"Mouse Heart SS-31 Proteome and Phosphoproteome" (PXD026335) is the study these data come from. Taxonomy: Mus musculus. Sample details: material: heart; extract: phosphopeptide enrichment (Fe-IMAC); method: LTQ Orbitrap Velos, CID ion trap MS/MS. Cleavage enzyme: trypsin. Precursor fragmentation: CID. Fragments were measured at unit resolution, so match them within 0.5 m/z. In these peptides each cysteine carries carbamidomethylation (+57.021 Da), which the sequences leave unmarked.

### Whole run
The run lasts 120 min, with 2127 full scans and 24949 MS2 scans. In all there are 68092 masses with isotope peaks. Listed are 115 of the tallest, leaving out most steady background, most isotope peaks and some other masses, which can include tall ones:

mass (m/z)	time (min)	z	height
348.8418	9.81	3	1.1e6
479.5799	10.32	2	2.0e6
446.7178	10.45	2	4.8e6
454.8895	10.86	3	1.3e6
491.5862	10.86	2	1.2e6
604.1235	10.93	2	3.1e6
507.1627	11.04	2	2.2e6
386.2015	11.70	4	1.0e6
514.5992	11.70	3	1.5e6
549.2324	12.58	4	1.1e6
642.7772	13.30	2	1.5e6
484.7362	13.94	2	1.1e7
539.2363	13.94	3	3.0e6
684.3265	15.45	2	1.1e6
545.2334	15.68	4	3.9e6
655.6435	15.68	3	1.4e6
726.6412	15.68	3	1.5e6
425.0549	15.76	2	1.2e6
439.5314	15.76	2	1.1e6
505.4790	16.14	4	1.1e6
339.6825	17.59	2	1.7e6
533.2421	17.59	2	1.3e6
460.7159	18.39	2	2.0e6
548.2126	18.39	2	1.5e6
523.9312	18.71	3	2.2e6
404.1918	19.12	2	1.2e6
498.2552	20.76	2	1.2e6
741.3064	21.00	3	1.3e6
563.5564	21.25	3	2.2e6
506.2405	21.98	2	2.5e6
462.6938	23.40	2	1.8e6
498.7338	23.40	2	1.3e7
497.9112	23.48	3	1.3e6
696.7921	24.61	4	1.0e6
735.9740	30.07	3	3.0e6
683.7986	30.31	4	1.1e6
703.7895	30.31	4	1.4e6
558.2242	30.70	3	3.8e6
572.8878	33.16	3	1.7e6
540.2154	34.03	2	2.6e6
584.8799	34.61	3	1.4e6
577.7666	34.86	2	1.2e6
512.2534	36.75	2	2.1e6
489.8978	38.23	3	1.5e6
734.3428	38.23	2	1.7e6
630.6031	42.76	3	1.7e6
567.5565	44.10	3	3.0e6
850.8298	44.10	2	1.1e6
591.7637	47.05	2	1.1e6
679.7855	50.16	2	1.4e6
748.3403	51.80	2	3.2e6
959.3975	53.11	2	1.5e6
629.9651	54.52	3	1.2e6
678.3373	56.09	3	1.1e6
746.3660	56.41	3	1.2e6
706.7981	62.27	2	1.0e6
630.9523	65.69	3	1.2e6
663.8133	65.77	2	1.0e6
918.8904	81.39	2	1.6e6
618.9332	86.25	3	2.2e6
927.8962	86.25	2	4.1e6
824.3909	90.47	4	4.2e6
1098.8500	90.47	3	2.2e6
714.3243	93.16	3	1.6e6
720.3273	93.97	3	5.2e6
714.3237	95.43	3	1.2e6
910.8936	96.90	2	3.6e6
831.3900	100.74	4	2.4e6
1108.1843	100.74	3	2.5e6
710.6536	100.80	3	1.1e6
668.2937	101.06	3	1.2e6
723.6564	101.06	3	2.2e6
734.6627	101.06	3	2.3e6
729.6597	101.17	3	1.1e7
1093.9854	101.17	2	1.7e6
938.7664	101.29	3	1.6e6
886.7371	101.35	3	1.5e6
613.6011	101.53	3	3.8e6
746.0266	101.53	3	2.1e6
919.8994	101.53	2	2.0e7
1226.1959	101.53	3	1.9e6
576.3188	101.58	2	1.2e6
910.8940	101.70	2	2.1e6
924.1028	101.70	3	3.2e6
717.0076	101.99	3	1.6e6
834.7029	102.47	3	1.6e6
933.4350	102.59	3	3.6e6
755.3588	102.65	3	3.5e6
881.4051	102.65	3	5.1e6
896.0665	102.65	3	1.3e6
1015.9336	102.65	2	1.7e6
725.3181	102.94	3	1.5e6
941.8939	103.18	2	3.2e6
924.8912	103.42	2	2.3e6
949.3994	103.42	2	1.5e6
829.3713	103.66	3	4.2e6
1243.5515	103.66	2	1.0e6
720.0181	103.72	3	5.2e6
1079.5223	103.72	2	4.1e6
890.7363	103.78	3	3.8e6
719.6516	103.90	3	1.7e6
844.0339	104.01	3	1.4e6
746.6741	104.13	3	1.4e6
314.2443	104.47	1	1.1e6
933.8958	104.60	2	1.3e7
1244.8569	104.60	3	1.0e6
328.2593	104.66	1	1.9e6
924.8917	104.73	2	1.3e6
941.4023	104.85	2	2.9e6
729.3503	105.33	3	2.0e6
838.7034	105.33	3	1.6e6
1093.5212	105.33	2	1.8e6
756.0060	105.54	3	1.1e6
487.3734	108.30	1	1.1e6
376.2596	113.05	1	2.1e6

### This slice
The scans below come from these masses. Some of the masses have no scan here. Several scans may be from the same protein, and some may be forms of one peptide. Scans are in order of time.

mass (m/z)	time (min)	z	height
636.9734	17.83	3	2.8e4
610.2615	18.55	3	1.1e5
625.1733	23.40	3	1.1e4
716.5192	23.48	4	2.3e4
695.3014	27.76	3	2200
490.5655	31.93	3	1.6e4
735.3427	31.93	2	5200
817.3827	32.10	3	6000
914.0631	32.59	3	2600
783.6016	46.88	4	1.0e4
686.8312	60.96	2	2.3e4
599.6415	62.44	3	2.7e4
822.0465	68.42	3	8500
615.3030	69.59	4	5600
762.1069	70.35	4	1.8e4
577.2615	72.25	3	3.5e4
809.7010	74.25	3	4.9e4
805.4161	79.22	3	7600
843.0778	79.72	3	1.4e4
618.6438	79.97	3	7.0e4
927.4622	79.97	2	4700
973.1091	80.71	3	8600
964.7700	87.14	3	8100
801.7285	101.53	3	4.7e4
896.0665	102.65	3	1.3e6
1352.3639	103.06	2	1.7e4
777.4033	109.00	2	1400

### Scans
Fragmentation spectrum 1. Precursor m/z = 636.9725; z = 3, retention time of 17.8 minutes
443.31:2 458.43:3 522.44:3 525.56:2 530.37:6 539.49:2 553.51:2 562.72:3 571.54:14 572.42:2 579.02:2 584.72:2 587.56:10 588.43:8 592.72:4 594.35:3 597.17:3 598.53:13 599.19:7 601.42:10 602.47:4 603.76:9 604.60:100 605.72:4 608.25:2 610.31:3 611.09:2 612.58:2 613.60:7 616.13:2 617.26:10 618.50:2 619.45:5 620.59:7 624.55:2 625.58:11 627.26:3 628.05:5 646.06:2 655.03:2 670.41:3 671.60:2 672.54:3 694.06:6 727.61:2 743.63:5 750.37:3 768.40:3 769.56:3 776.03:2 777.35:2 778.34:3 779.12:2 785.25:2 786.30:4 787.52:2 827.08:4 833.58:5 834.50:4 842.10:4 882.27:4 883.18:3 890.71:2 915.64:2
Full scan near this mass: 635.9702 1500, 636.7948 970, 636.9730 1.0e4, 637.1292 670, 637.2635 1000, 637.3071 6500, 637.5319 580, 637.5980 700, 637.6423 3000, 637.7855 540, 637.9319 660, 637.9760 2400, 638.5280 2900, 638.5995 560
Peak assignments: {"y4": 443.31, "y5 +S": 530.37, "y6 +A": 601.42, "y7 +A": 672.54, "y11^2+": 571.54, "b5": 610.31, "b7-98": 670.41, "parent-98^3+": 604.60, "y6 M+1": 602.47}
Rank 1: KQS[Phospho]VSGTPEENAASAKPK, probability 0.80 or KQSVS[Phospho]GTPEENAASAKPK, probability 0.10 or KQSVSGT[Phospho]PEENAASAKPK, probability 0.10
From: A-kinase anchor protein 6 (Akap6, Q2VEB4)

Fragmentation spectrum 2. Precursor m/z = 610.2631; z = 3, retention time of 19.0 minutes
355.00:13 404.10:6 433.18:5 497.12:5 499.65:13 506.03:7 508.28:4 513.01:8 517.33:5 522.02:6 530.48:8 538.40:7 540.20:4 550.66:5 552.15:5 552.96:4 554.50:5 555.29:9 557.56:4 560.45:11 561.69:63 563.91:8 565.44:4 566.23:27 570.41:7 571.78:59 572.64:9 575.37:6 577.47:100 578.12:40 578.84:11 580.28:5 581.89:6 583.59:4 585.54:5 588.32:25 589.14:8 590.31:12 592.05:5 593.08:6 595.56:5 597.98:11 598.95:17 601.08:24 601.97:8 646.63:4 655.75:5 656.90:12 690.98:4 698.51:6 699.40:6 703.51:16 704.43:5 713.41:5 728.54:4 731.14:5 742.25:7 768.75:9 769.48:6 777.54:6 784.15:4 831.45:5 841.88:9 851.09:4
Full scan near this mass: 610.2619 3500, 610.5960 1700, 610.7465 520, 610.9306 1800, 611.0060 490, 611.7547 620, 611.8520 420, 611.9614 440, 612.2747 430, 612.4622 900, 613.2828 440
Peak assignments: {"y4": 517.33, "y5 +A": 588.32, "y6 +D": 703.51, "y10^2+": 566.23, "b9^2+": 499.65, "b10^2+ +Q": 563.91, "b12^2+ +DA": 656.90, "b15^2+ +IQE": 841.88, "b14-98^2+": 728.54, "parent-98^3+": 577.47, "y5 M+1": 589.14, "y6 M+1": 704.43}
Rank 1: S[Phospho]SSRAEANDQDAIQEK, probability 0.35 or SSS[Phospho]RAEANDQDAIQEK, probability 0.30 or SS[Phospho]SRAEANDQDAIQEK, probability 0.30
From: Myotilin (Myot, Q9JIF9)

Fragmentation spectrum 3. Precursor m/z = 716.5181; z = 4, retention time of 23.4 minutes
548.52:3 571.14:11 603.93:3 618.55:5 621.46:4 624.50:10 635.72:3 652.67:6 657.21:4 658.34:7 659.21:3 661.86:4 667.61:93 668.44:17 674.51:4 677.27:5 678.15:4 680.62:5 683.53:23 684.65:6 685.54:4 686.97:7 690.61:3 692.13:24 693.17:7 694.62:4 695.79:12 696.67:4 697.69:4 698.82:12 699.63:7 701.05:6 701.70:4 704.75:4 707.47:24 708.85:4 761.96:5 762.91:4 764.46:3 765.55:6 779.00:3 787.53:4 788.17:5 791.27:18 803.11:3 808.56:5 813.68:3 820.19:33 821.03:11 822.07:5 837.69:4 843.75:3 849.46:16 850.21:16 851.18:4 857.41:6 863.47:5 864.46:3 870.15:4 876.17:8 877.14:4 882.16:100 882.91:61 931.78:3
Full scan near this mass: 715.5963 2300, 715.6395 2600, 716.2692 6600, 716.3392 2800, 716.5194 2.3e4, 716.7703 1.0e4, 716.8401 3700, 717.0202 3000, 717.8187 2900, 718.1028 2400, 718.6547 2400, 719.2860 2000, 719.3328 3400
Peak assignments: {"y4": 571.14, "y20^3+": 820.19, "y22^3+ +GE": 882.16, "b8-18 or y19^3+": 791.27, "parent-98^4+": 692.13}
Rank 1: AFGESSTES[Phospho]DEDEEEGCSHKHCVR picked at isotope +1, probability 0.10 or AFGES[Phospho]STESDEDEEEGCSHKHCVR picked at isotope +1, probability 0.05 or AFGESS[Phospho]TESDEDEEEGCSHKHCVR picked at isotope +1, probability 0.05 or AFGESSTESDEDEEEGCS[Phospho]HKHCVR picked at isotope +1, probability 0.05
From: E3 ubiquitin-protein ligase PPP1R11 (Ppp1r11, Q8K1L5), if the peptide is right

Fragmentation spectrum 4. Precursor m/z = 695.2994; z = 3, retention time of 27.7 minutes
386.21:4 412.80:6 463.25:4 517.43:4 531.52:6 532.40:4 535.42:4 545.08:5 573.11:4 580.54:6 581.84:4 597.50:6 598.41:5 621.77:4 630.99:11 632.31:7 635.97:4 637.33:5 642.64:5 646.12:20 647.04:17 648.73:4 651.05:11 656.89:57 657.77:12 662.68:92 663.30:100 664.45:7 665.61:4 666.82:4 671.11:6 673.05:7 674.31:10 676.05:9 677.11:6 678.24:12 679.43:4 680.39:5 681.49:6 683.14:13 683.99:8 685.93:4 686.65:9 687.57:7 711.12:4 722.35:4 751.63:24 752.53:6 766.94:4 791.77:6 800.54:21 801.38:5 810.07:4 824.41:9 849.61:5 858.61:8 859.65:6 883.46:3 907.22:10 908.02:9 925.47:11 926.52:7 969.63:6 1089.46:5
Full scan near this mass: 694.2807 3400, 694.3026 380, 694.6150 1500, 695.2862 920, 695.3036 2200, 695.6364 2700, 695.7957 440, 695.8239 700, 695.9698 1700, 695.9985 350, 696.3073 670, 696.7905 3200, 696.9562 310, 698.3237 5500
Peak assignments: -
Rank 1: unassigned

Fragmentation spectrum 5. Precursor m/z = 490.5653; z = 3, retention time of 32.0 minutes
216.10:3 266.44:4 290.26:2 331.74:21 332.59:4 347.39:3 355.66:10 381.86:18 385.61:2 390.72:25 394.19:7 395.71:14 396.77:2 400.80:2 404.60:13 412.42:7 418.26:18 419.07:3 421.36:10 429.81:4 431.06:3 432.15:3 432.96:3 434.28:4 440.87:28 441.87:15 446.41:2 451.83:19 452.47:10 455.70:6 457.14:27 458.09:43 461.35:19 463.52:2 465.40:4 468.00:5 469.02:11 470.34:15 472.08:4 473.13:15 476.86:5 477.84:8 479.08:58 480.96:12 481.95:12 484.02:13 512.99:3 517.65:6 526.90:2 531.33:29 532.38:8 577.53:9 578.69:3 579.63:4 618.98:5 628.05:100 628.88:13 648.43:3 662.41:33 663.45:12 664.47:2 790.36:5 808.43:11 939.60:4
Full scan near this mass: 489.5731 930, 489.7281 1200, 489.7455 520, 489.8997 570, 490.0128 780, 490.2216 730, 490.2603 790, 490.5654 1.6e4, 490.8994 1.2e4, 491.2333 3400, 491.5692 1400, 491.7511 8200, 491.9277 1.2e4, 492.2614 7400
Peak assignments: {"y2 +DR": 290.26, "y3 +Q": 418.26, "y4 +L": 531.33, "y5 +M": 662.41, "y5^2+": 331.74, "y7^2+ +PV": 429.81, "y9^2+ +KS[Phospho]": 577.53, "y10^2+ +T": 628.05, "b2 +SQ": 216.10, "b7": 808.43, "b7^2+": 404.60, "b8 +M": 939.60, "b8^2+": 470.34, "b9^2+ +L": 526.90, "b11^2+ +QD": 648.43, "b7-18": 790.36, "b7-18^2+": 395.71, "b8-18^2+": 461.35, "b9-98^2+": 477.84, "b8-98^2+ or y7-17^2+": 421.36, "parent-98^3+": 458.09, "y3 M+1": 419.07, "y4 M+1": 532.38, "y5 M+1": 663.45}
Rank 1: SQTKS[Phospho]PVMLQDR, probability 0.85 or SQT[Phospho]KSPVMLQDR, probability 0.10
From: Transforming, acidic coiled-coil containing protein 2 (Tacc2, E9Q8T1)

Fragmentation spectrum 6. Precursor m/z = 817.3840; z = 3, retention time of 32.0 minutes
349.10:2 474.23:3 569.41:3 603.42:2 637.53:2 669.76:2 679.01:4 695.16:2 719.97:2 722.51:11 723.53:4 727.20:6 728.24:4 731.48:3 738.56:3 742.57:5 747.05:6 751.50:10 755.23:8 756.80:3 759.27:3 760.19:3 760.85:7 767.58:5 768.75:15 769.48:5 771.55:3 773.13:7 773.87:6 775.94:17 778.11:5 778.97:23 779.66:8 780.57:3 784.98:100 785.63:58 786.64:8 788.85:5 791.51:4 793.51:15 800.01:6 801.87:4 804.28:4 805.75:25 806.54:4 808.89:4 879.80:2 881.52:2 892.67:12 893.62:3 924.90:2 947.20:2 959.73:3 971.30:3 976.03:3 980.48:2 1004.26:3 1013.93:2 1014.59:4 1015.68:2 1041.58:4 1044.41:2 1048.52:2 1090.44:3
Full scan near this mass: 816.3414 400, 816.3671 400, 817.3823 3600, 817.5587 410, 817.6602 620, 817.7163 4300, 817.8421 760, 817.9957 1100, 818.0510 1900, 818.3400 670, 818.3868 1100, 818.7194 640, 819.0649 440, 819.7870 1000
Peak assignments: {"y4": 474.23, "y6 +KE": 731.48, "y12^2+": 679.01, "y13^2+ +S": 722.51, "y16^2+ +PDK": 892.67, "y17^2+ +S[Phospho]": 976.03, "y23^3+": 779.66, "b8-98": 569.41, "b17-98^2+ or y22-17^3+": 755.23, "parent-98^3+": 784.98}
Rank 1: LGTGGGGS[Phospho]PDKSPSAQELKEQGNR, probability 0.85
From: E3 ubiquitin-protein ligase CHIP (Stub1, Q9WUD1)

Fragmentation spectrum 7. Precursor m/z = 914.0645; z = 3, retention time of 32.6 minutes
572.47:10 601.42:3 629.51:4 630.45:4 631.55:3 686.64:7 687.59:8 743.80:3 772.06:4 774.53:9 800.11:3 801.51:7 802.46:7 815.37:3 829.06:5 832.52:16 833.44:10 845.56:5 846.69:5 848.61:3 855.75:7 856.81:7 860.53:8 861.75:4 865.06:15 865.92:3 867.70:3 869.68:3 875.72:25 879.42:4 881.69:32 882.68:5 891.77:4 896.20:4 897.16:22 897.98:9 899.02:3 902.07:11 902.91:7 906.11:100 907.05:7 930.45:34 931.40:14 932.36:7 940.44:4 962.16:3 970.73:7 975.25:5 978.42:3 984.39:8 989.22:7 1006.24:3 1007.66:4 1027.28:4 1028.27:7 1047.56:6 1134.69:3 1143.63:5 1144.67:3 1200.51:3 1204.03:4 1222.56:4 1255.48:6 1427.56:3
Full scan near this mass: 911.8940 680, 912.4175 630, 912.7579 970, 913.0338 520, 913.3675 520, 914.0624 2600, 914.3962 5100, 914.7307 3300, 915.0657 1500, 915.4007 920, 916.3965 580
Peak assignments: {"y8": 630.45, "y9 +G": 687.59, "y10 +S": 774.53, "y11 +A": 845.56, "y15": 1143.63, "y15^2+": 572.47, "y16 +G": 1200.51, "y17^2+ +G": 629.51, "y19^2+ +GG": 686.64, "y22^2+ +GGG": 772.06, "y24^2+ +GG": 829.06, "y26^2+ +PG": 906.11, "y27^2+ +E": 970.73, "y28^2+ +A": 1006.24, "b7": 801.51, "b8 +E": 930.45, "b13": 1255.48, "b24^2+": 984.39, "y26-18^2+": 897.16, "b8-98": 832.52, "parent-98^3+": 881.69, "b8-98 M+1": 833.44, "b8 M+1": 931.40, "y15 M+1": 1144.67}
Rank 1: ARTS[Phospho]SFAEPGGGGGGGGGGPGGSASGPGGTGGGK, probability 0.40 or ARTSS[Phospho]FAEPGGGGGGGGGGPGGSASGPGGTGGGK, probability 0.40 or ART[Phospho]SSFAEPGGGGGGGGGGPGGSASGPGGTGGGK, probability 0.15
From: Glycogen synthase kinase-3 alpha (Gsk3a, Q2NL51)

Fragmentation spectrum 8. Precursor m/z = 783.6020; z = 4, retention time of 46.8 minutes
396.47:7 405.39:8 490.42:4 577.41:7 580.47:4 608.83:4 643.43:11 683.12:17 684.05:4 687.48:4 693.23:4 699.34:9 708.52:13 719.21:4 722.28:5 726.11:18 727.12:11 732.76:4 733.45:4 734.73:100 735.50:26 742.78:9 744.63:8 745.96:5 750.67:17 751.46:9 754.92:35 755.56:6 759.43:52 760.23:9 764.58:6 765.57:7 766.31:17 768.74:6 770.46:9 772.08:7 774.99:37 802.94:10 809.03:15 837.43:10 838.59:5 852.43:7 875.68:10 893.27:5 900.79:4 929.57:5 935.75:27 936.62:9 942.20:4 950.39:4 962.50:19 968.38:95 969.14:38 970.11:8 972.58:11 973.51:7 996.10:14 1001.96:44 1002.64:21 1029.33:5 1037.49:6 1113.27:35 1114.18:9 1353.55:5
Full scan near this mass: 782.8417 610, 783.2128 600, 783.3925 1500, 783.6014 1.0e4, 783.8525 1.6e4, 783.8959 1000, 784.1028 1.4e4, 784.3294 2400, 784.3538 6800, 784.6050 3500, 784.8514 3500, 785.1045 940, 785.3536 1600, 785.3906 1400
Peak assignments: {"y4": 490.42, "y5 +S": 577.41, "y6 +M": 708.52, "y7 +E": 837.43, "y8 +L": 950.39, "y9 +S": 1037.49, "y13": 1353.55, "y14^2+ +D": 734.73, "y19^2+": 972.58, "y22^2+ +PAL": 1113.27, "y28^3+": 968.38, "y29^3+ +T": 1001.96, "b21^3+": 699.34, "b24^3+ +SLE": 809.03, "b8-98^2+": 405.39, "b15-18^2+": 754.92, "parent-98^4+": 759.43, "y7 M+1": 838.59}
Rank 1: KTPEGRAS[Phospho]PALGSGHHDGSGDSLEMSSLDR, probability 0.65 or KT[Phospho]PEGRASPALGSGHHDGSGDSLEMSSLDR, probability 0.30
From: Mitochondrial import receptor subunit TOM70 (Tomm70, Q9CZW5)

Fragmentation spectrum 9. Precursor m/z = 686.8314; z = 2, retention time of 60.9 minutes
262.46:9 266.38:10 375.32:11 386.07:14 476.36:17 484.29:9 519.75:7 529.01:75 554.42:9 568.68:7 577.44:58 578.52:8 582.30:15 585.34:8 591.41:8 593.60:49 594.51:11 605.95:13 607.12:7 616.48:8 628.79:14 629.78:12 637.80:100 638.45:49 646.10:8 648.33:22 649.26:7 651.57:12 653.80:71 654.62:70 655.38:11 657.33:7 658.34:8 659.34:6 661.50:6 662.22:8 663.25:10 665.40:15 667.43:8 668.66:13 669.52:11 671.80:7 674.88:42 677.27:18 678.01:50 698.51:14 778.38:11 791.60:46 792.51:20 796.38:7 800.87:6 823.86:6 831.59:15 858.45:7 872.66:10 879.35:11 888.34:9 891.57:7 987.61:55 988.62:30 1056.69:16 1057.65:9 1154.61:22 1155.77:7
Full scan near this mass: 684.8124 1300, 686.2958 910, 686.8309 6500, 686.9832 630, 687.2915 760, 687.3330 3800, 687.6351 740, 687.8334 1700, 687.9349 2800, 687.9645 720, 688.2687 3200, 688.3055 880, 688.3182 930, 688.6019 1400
Peak assignments: {"y3 +ISR": 375.32, "y4 +T": 476.36, "y5 +T": 577.44, "y7 +TI": 791.60, "y9 +PV": 987.61, "y10 +S[Phospho]": 1154.61, "y11^2+ +M[Oxidation]": 651.57, "b3 +AM[Oxidation]S[Phospho]": 386.07, "b5 +PV": 582.30, "b7 +TI": 796.38, "y10-98": 1056.69, "y10-98^2+": 529.01, "b5-98": 484.29, "b6-98": 585.34, "b6-18": 665.40, "b7-98": 698.51, "b7-18": 778.38, "b8-18": 879.35, "parent-98^2+": 637.80, "parent-18^2+": 678.01, "y5 M+1": 578.52, "y7 M+1": 792.51, "y9 M+1": 988.62, "y10-98 M+1": 1057.65, "y10 M+1": 1155.77}
Rank 1: AM[Oxidation]S[Phospho]PVTITTISR, probability 0.99
From: Filamin-A-interacting protein 1 (Filip1, Q9CS72)

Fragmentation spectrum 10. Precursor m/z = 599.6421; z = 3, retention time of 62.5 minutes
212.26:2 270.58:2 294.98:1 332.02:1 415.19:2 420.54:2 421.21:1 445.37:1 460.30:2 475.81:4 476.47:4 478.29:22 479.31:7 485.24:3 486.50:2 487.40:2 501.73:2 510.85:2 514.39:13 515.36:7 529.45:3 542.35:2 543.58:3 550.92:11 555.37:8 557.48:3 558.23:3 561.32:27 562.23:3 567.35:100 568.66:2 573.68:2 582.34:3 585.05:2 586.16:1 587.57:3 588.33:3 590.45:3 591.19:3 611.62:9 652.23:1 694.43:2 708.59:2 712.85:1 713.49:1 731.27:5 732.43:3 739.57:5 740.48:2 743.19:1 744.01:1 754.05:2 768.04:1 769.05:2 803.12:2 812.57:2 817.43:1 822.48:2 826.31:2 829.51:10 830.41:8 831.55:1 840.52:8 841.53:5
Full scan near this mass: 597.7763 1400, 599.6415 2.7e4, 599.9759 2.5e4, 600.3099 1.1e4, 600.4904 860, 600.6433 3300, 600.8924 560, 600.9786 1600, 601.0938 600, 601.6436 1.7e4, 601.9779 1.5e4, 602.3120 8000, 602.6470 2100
Peak assignments: {"y4": 478.29, "y7 +PSS[Phospho]": 829.51, "b4": 514.39, "b6 +PQ": 739.57, "b7 +T": 840.52, "b11-98^2+ or b5": 611.62, "parent-98^3+": 567.35, "b6 M+1": 740.48, "b7 M+1": 841.53}
Rank 1: RLPFPQTKPSS[Phospho]PSFK, probability 0.80 or RLPFPQTKPS[Phospho]SPSFK, probability 0.15 or RLPFPQTKPSSPS[Phospho]FK, probability 0.05
From: Xin actin-binding repeat-containing protein 2 (Xirp2, Q4U4S6)

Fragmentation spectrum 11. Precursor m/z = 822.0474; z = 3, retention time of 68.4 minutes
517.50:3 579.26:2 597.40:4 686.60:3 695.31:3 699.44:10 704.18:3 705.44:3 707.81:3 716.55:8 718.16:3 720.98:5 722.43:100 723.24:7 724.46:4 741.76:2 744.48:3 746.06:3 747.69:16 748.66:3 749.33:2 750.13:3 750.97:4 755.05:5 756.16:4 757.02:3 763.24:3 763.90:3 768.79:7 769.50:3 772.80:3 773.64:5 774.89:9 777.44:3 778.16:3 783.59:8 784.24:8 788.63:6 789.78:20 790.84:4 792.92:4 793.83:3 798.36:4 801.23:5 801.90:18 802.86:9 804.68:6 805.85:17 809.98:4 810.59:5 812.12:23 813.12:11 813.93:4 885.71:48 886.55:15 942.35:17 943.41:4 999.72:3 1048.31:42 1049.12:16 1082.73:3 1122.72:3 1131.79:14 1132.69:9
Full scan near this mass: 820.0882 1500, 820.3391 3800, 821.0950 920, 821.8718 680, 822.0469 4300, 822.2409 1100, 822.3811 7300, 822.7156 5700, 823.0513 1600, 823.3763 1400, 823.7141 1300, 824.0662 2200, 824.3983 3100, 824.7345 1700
Peak assignments: {"y15^2+": 747.69, "y16^2+ +E": 812.12, "y17^2+ +F": 885.71, "y18^2+ +L": 942.35, "y20^2+ +PD": 1048.31, "y20^3+": 699.44, "y21^2+ +S[Phospho]": 1131.79, "y21-98^3+": 722.43, "parent-98^3+": 789.78}
Rank 1: TTS[Phospho]PDLFESQSLTSASSKPSSAR, probability 0.80 or T[Phospho]TSPDLFESQSLTSASSKPSSAR, probability 0.05
From: Epsin-2 (Epn2, Q8CHU3)

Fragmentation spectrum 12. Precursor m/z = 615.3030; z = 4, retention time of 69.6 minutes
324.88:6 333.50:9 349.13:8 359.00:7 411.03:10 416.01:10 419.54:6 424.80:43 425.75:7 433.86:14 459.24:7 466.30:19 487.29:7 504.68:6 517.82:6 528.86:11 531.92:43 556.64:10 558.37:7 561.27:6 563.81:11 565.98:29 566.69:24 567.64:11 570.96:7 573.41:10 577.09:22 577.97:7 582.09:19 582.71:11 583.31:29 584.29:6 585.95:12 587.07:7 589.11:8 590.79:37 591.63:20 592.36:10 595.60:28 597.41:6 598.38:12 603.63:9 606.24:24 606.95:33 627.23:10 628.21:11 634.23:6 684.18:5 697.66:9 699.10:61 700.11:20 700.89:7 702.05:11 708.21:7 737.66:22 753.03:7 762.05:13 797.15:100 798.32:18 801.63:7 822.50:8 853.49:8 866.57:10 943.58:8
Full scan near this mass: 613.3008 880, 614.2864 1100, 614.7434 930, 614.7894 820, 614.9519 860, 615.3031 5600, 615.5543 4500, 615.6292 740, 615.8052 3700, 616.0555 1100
Peak assignments: {"y5": 459.24, "y9": 943.58, "y10^2+ +I": 528.86, "y13^2+ +PQD": 699.10, "y15^2+ +PV": 797.15, "y16^2+ +I": 853.49, "b7": 866.57, "b12^2+": 702.05, "b11-98^2+": 595.60, "b9^2+ or y15^3+": 531.92, "parent-98^4+": 590.79}
Rank 1: RRSVS[Phospho]SIPVPQDIMDTHPASGK, probability 0.40 or RRS[Phospho]VSSIPVPQDIMDTHPASGK, probability 0.35 or RRSVSS[Phospho]IPVPQDIMDTHPASGK, probability 0.15
From: Autophagy-related protein 16-1 (Atg16l1, Q8C0J2)

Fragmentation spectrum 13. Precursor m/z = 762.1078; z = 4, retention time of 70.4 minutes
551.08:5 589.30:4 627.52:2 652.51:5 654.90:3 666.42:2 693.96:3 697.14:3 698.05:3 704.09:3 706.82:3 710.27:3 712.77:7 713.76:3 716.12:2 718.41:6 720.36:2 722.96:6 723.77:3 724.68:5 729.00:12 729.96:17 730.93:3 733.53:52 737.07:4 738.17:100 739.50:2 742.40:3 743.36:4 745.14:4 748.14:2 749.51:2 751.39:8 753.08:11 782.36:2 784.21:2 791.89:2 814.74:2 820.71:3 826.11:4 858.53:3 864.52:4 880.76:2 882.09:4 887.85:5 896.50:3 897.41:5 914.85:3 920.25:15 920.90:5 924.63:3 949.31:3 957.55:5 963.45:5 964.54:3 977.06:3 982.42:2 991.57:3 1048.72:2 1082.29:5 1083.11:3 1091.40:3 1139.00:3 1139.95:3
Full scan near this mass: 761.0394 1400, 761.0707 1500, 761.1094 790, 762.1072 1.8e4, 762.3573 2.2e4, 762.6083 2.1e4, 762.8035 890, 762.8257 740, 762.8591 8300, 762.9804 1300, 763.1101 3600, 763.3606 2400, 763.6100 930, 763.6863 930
Peak assignments: {"y6": 751.39, "y7 +L": 864.52, "y9 +PS": 1048.72, "y25^3+": 920.25}
Rank 1: TGEADLSHTSSDDESRAGT[Phospho]PSLVTYLKK, probability 0.25 or TGEADLSHTSSDDES[Phospho]RAGTPSLVTYLKK, probability 0.15 or TGEADLSHTSS[Phospho]DDESRAGTPSLVTYLKK, probability 0.15 or TGEADLS[Phospho]HTSSDDESRAGTPSLVTYLKK, probability 0.10
From: Obscurin (Obscn, A2AAJ9), if the peptide is right

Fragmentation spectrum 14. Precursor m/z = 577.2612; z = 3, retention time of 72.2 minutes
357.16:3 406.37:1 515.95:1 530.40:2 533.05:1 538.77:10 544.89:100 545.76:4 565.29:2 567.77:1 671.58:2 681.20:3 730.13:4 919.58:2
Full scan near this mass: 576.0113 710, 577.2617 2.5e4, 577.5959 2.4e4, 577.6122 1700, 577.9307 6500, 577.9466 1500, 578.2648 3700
Peak assignments: {"y11-98^2+": 681.20, "b6-98^2+": 357.16, "parent-98^3+": 544.89}
Rank 1: RDS[Phospho]RTDTFSYVFR, probability 0.65 or RDSRT[Phospho]DTFSYVFR, probability 0.20
From: Obscurin (Obscn, A2AAJ9)

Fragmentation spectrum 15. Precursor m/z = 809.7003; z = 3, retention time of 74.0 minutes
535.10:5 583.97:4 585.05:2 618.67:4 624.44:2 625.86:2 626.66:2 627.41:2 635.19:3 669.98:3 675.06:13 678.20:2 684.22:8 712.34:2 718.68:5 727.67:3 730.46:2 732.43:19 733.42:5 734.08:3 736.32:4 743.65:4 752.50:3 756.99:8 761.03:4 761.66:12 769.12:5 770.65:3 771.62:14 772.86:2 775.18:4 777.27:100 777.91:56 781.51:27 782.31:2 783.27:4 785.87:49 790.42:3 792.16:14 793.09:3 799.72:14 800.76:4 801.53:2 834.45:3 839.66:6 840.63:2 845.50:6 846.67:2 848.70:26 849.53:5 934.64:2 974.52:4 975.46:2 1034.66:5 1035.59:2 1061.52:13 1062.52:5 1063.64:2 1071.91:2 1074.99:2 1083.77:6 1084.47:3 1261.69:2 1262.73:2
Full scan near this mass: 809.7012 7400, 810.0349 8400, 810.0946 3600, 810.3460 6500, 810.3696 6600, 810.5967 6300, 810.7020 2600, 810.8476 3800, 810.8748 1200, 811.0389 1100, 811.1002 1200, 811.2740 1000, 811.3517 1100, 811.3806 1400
Peak assignments: {"y6": 732.43, "y7 +L": 845.50, "y8 +E": 974.52, "y9 +S": 1061.52, "y11 +SI": 1261.69, "b13^2+": 792.16, "b14^2+ +L": 848.70, "b18^2+": 1083.77, "b11-18^2+": 675.06, "b14-98^2+": 799.72, "parent-98^3+": 777.27, "y6 M+1": 733.42, "y7 M+1": 846.67, "y8 M+1": 975.46, "y9 M+1": 1062.52, "y11 M+1": 1262.73}
Rank 1: RMS[Phospho]REPTLDSISELPEEDSR, probability 0.50 or RMSREPT[Phospho]LDSISELPEEDSR, probability 0.25 or RMSREPTLDS[Phospho]ISELPEEDSR, probability 0.10
From: Obscurin (Obscn, A2AAJ9)

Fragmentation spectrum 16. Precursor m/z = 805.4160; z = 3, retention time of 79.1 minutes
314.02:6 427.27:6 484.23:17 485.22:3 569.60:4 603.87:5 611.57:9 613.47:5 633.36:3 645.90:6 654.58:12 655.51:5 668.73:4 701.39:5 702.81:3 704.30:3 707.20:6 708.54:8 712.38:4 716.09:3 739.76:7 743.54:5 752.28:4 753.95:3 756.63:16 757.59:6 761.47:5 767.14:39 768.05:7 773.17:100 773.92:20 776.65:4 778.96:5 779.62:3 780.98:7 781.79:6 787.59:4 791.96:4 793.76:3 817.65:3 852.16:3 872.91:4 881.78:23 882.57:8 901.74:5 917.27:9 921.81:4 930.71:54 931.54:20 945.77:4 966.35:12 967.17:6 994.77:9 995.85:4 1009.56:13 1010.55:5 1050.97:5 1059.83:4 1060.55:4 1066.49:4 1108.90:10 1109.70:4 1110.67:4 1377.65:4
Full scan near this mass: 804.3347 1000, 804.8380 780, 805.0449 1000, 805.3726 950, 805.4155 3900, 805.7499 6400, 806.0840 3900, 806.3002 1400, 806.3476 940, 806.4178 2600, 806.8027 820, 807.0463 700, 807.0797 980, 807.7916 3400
Peak assignments: {"y4": 484.23, "y5 +E": 613.47, "y6 +V": 712.38, "y9 +PSL": 1009.56, "y14^2+": 817.65, "y16^2+ +PE": 930.71, "y17^2+ +K": 994.77, "y18^2+ +L": 1050.97, "y19^2+ +D": 1108.90, "b4": 427.27, "b10^2+": 569.60, "b16^2+": 901.74, "b17^2+ +E": 966.35, "y12-18^2+": 708.54, "y17-98^2+": 945.77, "y19-98^2+": 1059.83, "b11-98^2+": 603.87, "b12-98^2+": 654.58, "b13-98^2+": 702.81, "b17-98^2+": 917.27, "y15^2+ or y16-98^2+": 881.78, "parent-98^3+": 773.17, "y4 M+1": 485.22, "y9 M+1": 1010.55}
Rank 1: VVDLKPELSRS[Phospho]TPSLVEPPDR, probability 0.60 or VVDLKPELS[Phospho]RSTPSLVEPPDR, probability 0.25 or VVDLKPELSRST[Phospho]PSLVEPPDR, probability 0.15
From: A-kinase anchor protein 6 (Akap6, Q2VEB4)

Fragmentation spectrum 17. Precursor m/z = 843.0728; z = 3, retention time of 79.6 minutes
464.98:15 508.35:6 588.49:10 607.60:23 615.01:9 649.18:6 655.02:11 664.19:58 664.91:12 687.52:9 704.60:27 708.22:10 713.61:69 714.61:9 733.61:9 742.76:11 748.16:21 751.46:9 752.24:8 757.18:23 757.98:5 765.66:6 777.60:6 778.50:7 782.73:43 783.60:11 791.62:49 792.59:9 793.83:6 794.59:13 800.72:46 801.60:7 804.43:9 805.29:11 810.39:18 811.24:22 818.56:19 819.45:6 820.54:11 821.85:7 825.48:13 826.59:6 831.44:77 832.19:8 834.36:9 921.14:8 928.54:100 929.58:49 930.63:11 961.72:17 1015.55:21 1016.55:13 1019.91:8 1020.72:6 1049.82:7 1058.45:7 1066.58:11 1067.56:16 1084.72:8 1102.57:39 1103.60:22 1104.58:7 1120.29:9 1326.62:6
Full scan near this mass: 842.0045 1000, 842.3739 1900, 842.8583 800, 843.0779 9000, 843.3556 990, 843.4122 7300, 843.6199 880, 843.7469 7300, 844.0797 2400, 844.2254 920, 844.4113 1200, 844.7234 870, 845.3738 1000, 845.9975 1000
Peak assignments: {"y5": 588.49, "y6 +V": 687.52, "y8 +GS": 831.44, "y9 +P": 928.54, "y9^2+": 464.98, "y10 +S": 1015.55, "y10^2+": 508.35, "y11 +S": 1102.57, "b11^2+": 607.60, "b12 +L": 1326.62, "b13^2+ +V": 713.61, "b14^2+ +S": 757.18, "b15^2+ +S": 800.72, "b18^2+ +PGS": 921.14, "b20^2+ +VV": 1019.91, "b8-98": 818.56, "b12-98^2+": 615.01, "b12-18^2+": 655.02, "b13-18^2+": 704.60, "b14-98^2+": 708.22, "b15-98^2+": 751.46, "b15-18^2+": 791.62, "b12^2+ or b13-98^2+": 664.19, "y9 M+1": 929.58, "y10 M+1": 1016.55, "y11 M+1": 1103.60}
Rank 1: RGTPPET[Phospho]PPEALVSSPGSVVQADR, probability 0.55 or RGT[Phospho]PPETPPEALVSSPGSVVQADR, probability 0.35
From: AP-4 complex accessory subunit RUSC1 (Rusc1, Q8BG26)

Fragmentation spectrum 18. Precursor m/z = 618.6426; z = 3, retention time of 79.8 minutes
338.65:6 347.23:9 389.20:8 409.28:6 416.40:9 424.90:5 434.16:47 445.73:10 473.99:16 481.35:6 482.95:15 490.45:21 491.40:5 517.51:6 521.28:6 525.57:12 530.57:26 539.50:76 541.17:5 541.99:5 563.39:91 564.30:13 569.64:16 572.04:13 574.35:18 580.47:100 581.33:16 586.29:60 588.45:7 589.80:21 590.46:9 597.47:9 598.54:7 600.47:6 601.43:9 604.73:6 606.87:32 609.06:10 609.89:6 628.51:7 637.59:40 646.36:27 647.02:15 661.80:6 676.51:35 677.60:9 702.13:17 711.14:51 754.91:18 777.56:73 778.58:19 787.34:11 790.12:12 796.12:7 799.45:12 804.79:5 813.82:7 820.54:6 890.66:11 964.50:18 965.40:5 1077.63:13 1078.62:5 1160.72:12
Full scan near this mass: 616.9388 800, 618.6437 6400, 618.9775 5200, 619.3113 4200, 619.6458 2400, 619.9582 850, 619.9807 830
Peak assignments: {"y3 +TAR": 347.23, "y5 +ES": 563.39, "y6 +I": 676.51, "y7 +T": 777.56, "y7^2+": 389.20, "y8 +I": 890.66, "y8^2+": 445.73, "b7^2+": 409.28, "b8 +F": 964.50, "b8^2+": 482.95, "b9 +I": 1077.63, "b9^2+": 539.50, "b10^2+ +T": 589.80, "b11^2+ +I": 646.36, "b12^2+ +E": 711.14, "y4-18": 416.40, "y14-18^2+": 790.12, "b5-98": 521.28, "b5-18": 601.43, "b8-18^2+": 473.99, "b9-98^2+": 490.45, "b9-18^2+": 530.57, "b10-18": 1160.72, "b10-98^2+": 541.17, "b11-98^2+": 597.47, "b11-18^2+": 637.59, "b12-98^2+": 661.80, "b14-18^2+": 796.12, "y4 or b8-98^2+": 434.16, "y12^2+ or b12-18^2+": 702.13, "parent-98^3+": 586.29, "y5 M+1": 564.30, "y6 M+1": 677.60, "y7 M+1": 778.58, "b8 M+1": 965.40, "b9 M+1": 1078.62}
Rank 1: TRPPS[Phospho]PTFITIESTAR, probability 0.90
From: Xin actin-binding repeat-containing protein 2 (Xirp2, Q4U4S6)

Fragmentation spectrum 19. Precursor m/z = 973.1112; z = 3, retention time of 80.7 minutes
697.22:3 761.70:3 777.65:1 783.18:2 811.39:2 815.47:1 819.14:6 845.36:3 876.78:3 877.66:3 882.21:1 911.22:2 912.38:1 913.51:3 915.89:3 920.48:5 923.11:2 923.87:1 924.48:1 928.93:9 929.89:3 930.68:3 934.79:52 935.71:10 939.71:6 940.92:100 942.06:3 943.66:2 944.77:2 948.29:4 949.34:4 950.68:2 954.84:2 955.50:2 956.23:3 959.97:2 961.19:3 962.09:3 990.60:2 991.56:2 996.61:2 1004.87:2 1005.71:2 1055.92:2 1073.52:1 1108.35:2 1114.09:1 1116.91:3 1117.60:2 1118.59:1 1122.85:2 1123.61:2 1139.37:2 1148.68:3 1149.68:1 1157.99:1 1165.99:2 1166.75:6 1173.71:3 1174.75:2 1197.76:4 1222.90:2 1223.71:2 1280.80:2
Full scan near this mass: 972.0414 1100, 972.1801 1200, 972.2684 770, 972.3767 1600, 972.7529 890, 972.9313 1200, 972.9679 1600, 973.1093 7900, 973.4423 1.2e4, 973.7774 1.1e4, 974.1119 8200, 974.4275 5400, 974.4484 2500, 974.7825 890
Peak assignments: {"y15^2+": 819.14, "y22-98^2+": 1173.71, "b23-98^2+": 1148.68, "parent-98^3+": 940.92}
Rank 1: TGEADLSHTSS[Phospho]DDESRAGTPSLVTYLK, probability 0.65 or TGEADLSHTS[Phospho]SDDESRAGTPSLVTYLK, probability 0.25
From: Obscurin (Obscn, A2AAJ9)

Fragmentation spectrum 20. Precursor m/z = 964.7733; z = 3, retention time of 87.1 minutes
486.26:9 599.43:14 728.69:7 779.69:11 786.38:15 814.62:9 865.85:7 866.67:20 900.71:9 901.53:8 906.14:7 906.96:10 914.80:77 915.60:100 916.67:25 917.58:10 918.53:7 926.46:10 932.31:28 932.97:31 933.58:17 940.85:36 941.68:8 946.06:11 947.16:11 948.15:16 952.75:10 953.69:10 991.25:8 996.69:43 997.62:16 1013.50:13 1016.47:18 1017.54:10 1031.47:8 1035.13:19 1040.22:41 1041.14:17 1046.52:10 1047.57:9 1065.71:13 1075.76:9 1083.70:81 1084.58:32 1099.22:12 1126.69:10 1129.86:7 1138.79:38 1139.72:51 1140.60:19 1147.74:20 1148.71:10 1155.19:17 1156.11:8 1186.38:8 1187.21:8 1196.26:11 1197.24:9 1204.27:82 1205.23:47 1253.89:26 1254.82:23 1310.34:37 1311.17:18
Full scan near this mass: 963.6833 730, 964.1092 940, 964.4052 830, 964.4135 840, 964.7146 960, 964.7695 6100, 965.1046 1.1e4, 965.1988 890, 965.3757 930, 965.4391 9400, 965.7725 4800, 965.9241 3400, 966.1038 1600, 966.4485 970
Peak assignments: {"y7": 1016.47, "y13^2+": 779.69, "y16^2+ +PSS": 914.80, "y17^2+ +Y": 996.69, "y18^2+ +S": 1040.22, "y19^2+ +S": 1083.70, "y20^2+ +Q": 1147.74, "y21^2+ +L": 1204.27, "y22^2+ +V": 1253.89, "y23^2+ +L": 1310.34, "b4": 486.26, "b5 +L": 599.43, "y16-18^2+": 906.14, "y21-98^2+": 1155.19, "b19-18^2+": 1013.50, "b7 or y14-17^2+": 814.62, "y8-98 or b9-18": 1046.52, "parent-98^3+": 932.31, "y7 M+1": 1017.54}
Rank 1: LCLVLQSSYPSSPSAASQS[Phospho]YECLHK, probability 0.25 or LCLVLQSSYPSS[Phospho]PSAASQSYECLHK, probability 0.20 or LCLVLQSSYPSSPSAASQSY[Phospho]ECLHK, probability 0.20 or LCLVLQSSYPS[Phospho]SPSAASQSYECLHK, probability 0.10
From: A-kinase anchor protein 6 (Akap6, Q2VEB4), if the peptide is right

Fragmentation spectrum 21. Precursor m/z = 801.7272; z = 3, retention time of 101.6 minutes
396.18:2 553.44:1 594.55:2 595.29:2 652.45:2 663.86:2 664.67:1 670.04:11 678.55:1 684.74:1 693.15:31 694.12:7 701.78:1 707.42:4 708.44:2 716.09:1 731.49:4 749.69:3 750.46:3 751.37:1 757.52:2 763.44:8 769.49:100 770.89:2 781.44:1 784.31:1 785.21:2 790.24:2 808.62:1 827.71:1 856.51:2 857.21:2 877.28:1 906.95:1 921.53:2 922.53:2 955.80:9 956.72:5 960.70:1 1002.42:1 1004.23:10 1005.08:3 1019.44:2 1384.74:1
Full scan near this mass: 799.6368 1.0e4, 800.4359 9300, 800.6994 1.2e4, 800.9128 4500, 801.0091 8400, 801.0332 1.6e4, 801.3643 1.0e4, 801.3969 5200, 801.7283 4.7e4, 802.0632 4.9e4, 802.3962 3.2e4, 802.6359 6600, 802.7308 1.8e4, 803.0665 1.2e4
Peak assignments: {"y11^2+": 595.29, "y13^2+ +PV": 693.15, "y16^2+ +ITI": 856.51, "y18^2+ +PT": 955.80, "y19^2+ +P": 1004.23, "y19^3+": 670.04, "b10": 1019.44, "b5-98": 396.18, "b8-98": 707.42, "parent-98^3+": 769.49, "b8-98 M+1": 708.44}
Rank 1: GGDS[Phospho]PPTITIPVSVNHVVSGSFR, probability 0.99
From: Xin actin-binding repeat-containing protein 2 (Xirp2, Q4U4S6)

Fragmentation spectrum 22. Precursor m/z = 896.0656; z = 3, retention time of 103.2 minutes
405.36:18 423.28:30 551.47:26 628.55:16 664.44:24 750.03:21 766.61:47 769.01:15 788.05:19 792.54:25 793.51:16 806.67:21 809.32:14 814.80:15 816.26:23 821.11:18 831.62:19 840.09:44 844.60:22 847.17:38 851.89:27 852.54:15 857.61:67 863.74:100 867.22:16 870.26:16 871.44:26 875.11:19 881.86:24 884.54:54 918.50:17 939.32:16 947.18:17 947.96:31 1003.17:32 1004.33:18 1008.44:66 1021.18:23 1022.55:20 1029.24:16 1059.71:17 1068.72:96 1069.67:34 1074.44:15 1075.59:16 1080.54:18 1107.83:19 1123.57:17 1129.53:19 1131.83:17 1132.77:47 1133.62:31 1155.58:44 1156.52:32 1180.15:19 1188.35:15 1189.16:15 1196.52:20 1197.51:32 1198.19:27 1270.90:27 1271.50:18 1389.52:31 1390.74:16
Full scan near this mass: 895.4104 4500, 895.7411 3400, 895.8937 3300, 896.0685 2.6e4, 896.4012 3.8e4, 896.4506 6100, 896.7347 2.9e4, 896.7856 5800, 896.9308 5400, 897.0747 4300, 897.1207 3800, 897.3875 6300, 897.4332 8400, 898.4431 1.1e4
Peak assignments: -
Rank 1: none found

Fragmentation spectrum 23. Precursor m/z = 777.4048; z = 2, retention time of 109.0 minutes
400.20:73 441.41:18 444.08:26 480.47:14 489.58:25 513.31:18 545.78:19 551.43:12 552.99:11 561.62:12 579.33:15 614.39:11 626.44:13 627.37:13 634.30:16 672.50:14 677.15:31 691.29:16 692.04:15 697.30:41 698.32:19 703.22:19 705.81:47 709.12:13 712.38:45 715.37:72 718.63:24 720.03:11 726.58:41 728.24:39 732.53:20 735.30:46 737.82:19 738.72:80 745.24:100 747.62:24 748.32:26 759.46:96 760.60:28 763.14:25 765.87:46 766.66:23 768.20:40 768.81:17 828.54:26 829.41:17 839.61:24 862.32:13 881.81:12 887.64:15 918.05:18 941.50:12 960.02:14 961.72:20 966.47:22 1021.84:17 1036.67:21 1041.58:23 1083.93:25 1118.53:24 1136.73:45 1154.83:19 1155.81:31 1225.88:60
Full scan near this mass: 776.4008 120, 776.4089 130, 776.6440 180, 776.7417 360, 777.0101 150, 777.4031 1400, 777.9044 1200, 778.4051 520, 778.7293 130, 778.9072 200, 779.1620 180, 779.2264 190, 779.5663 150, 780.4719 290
Peak assignments: {"y5": 614.39, "y6 +T": 715.37, "y7 +L": 828.54, "y8 +L": 941.50, "y10 +QR": 1225.88, "b6": 726.58, "b7 +L": 839.61, "parent-98^2+": 728.24, "parent-18^2+": 768.20, "y7 M+1": 829.41}
Rank 1: TQVQRLLTS[Phospho]NSVK, probability 0.45 or TQVQRLLTSNS[Phospho]VK, probability 0.30 or TQVQRLLT[Phospho]SNSVK, probability 0.15
From: Centrosomal protein of 152 kDa (Cep152, A2AUM9)

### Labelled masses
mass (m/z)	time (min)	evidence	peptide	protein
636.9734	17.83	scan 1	KQS[Phospho]VSGTPEENAASAKPK (site uncertain)	Akap6
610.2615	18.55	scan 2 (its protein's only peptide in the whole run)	S[Phospho]SSRAEANDQDAIQEK (site uncertain)	Myot (rests on one peptide)
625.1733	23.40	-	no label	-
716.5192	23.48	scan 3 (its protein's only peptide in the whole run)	AFGESSTES[Phospho]DEDEEEGCSHKHCVR picked at isotope +1 (only a guess)	Ppp1r11, if the peptide is right (rests on one peptide)
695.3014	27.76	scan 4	no label	-
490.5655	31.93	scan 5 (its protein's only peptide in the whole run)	SQTKS[Phospho]PVMLQDR (site uncertain)	Tacc2 (rests on one peptide)
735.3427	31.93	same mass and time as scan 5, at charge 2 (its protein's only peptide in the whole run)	SQTKS[Phospho]PVMLQDR (site uncertain)	Tacc2 (rests on one peptide)
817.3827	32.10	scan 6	LGTGGGGS[Phospho]PDKSPSAQELKEQGNR	Stub1
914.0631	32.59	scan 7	ARTS[Phospho]SFAEPGGGGGGGGGGPGGSASGPGGTGGGK (site uncertain)	Gsk3a
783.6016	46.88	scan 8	KTPEGRAS[Phospho]PALGSGHHDGSGDSLEMSSLDR (site uncertain)	Tomm70
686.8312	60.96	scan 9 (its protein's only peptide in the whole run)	AM[Oxidation]S[Phospho]PVTITTISR	Filip1 (rests on one peptide)
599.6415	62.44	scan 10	RLPFPQTKPSS[Phospho]PSFK (site uncertain)	Xirp2
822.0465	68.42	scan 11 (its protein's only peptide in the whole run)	TTS[Phospho]PDLFESQSLTSASSKPSSAR (site uncertain)	Epn2 (rests on one peptide)
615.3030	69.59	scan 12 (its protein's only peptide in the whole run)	RRSVS[Phospho]SIPVPQDIMDTHPASGK (site uncertain)	Atg16l1 (rests on one peptide)
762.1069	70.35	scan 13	TGEADLSHTSSDDESRAGT[Phospho]PSLVTYLKK (only a guess)	Obscn, if the peptide is right
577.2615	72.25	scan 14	RDS[Phospho]RTDTFSYVFR (site uncertain)	Obscn
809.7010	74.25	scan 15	RMS[Phospho]REPTLDSISELPEEDSR (site uncertain)	Obscn
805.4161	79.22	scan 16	VVDLKPELSRS[Phospho]TPSLVEPPDR (site uncertain)	Akap6
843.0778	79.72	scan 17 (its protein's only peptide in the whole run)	RGTPPET[Phospho]PPEALVSSPGSVVQADR (site uncertain)	Rusc1 (rests on one peptide)
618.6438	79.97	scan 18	TRPPS[Phospho]PTFITIESTAR	Xirp2
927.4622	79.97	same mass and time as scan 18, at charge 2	TRPPS[Phospho]PTFITIESTAR	Xirp2
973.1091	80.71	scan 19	TGEADLSHTSS[Phospho]DDESRAGTPSLVTYLK (site uncertain)	Obscn
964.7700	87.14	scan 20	LCLVLQSSYPSSPSAASQS[Phospho]YECLHK (only a guess)	Akap6, if the peptide is right
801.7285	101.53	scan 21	GGDS[Phospho]PPTITIPVSVNHVVSGSFR	Xirp2
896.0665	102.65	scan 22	no label	-
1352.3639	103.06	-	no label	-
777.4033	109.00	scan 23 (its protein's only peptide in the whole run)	TQVQRLLTS[Phospho]NSVK (site uncertain)	Cep152 (rests on one peptide)

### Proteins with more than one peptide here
- Scans 1 and 16: 2 peptides of A-kinase anchor protein 6 (Akap6, Q2VEB4). These scans cover residues 413-433 and 2248-2265 of its 2308 residues. Scan 20 may belong here too.
- Scans 10, 18 and 21: 3 peptides of Xin actin-binding repeat-containing protein 2 (Xirp2, Q4U4S6). These scans cover residues 2435-2449, 2856-2871 and 2971-2993 of its 3784 residues.
- Scans 14, 15 and 19: 3 peptides of Obscurin (Obscn, A2AAJ9). These scans cover residues 5697-5716, 5744-5770 and 6885-6897 of its 8886 residues. Scan 13 may belong here too.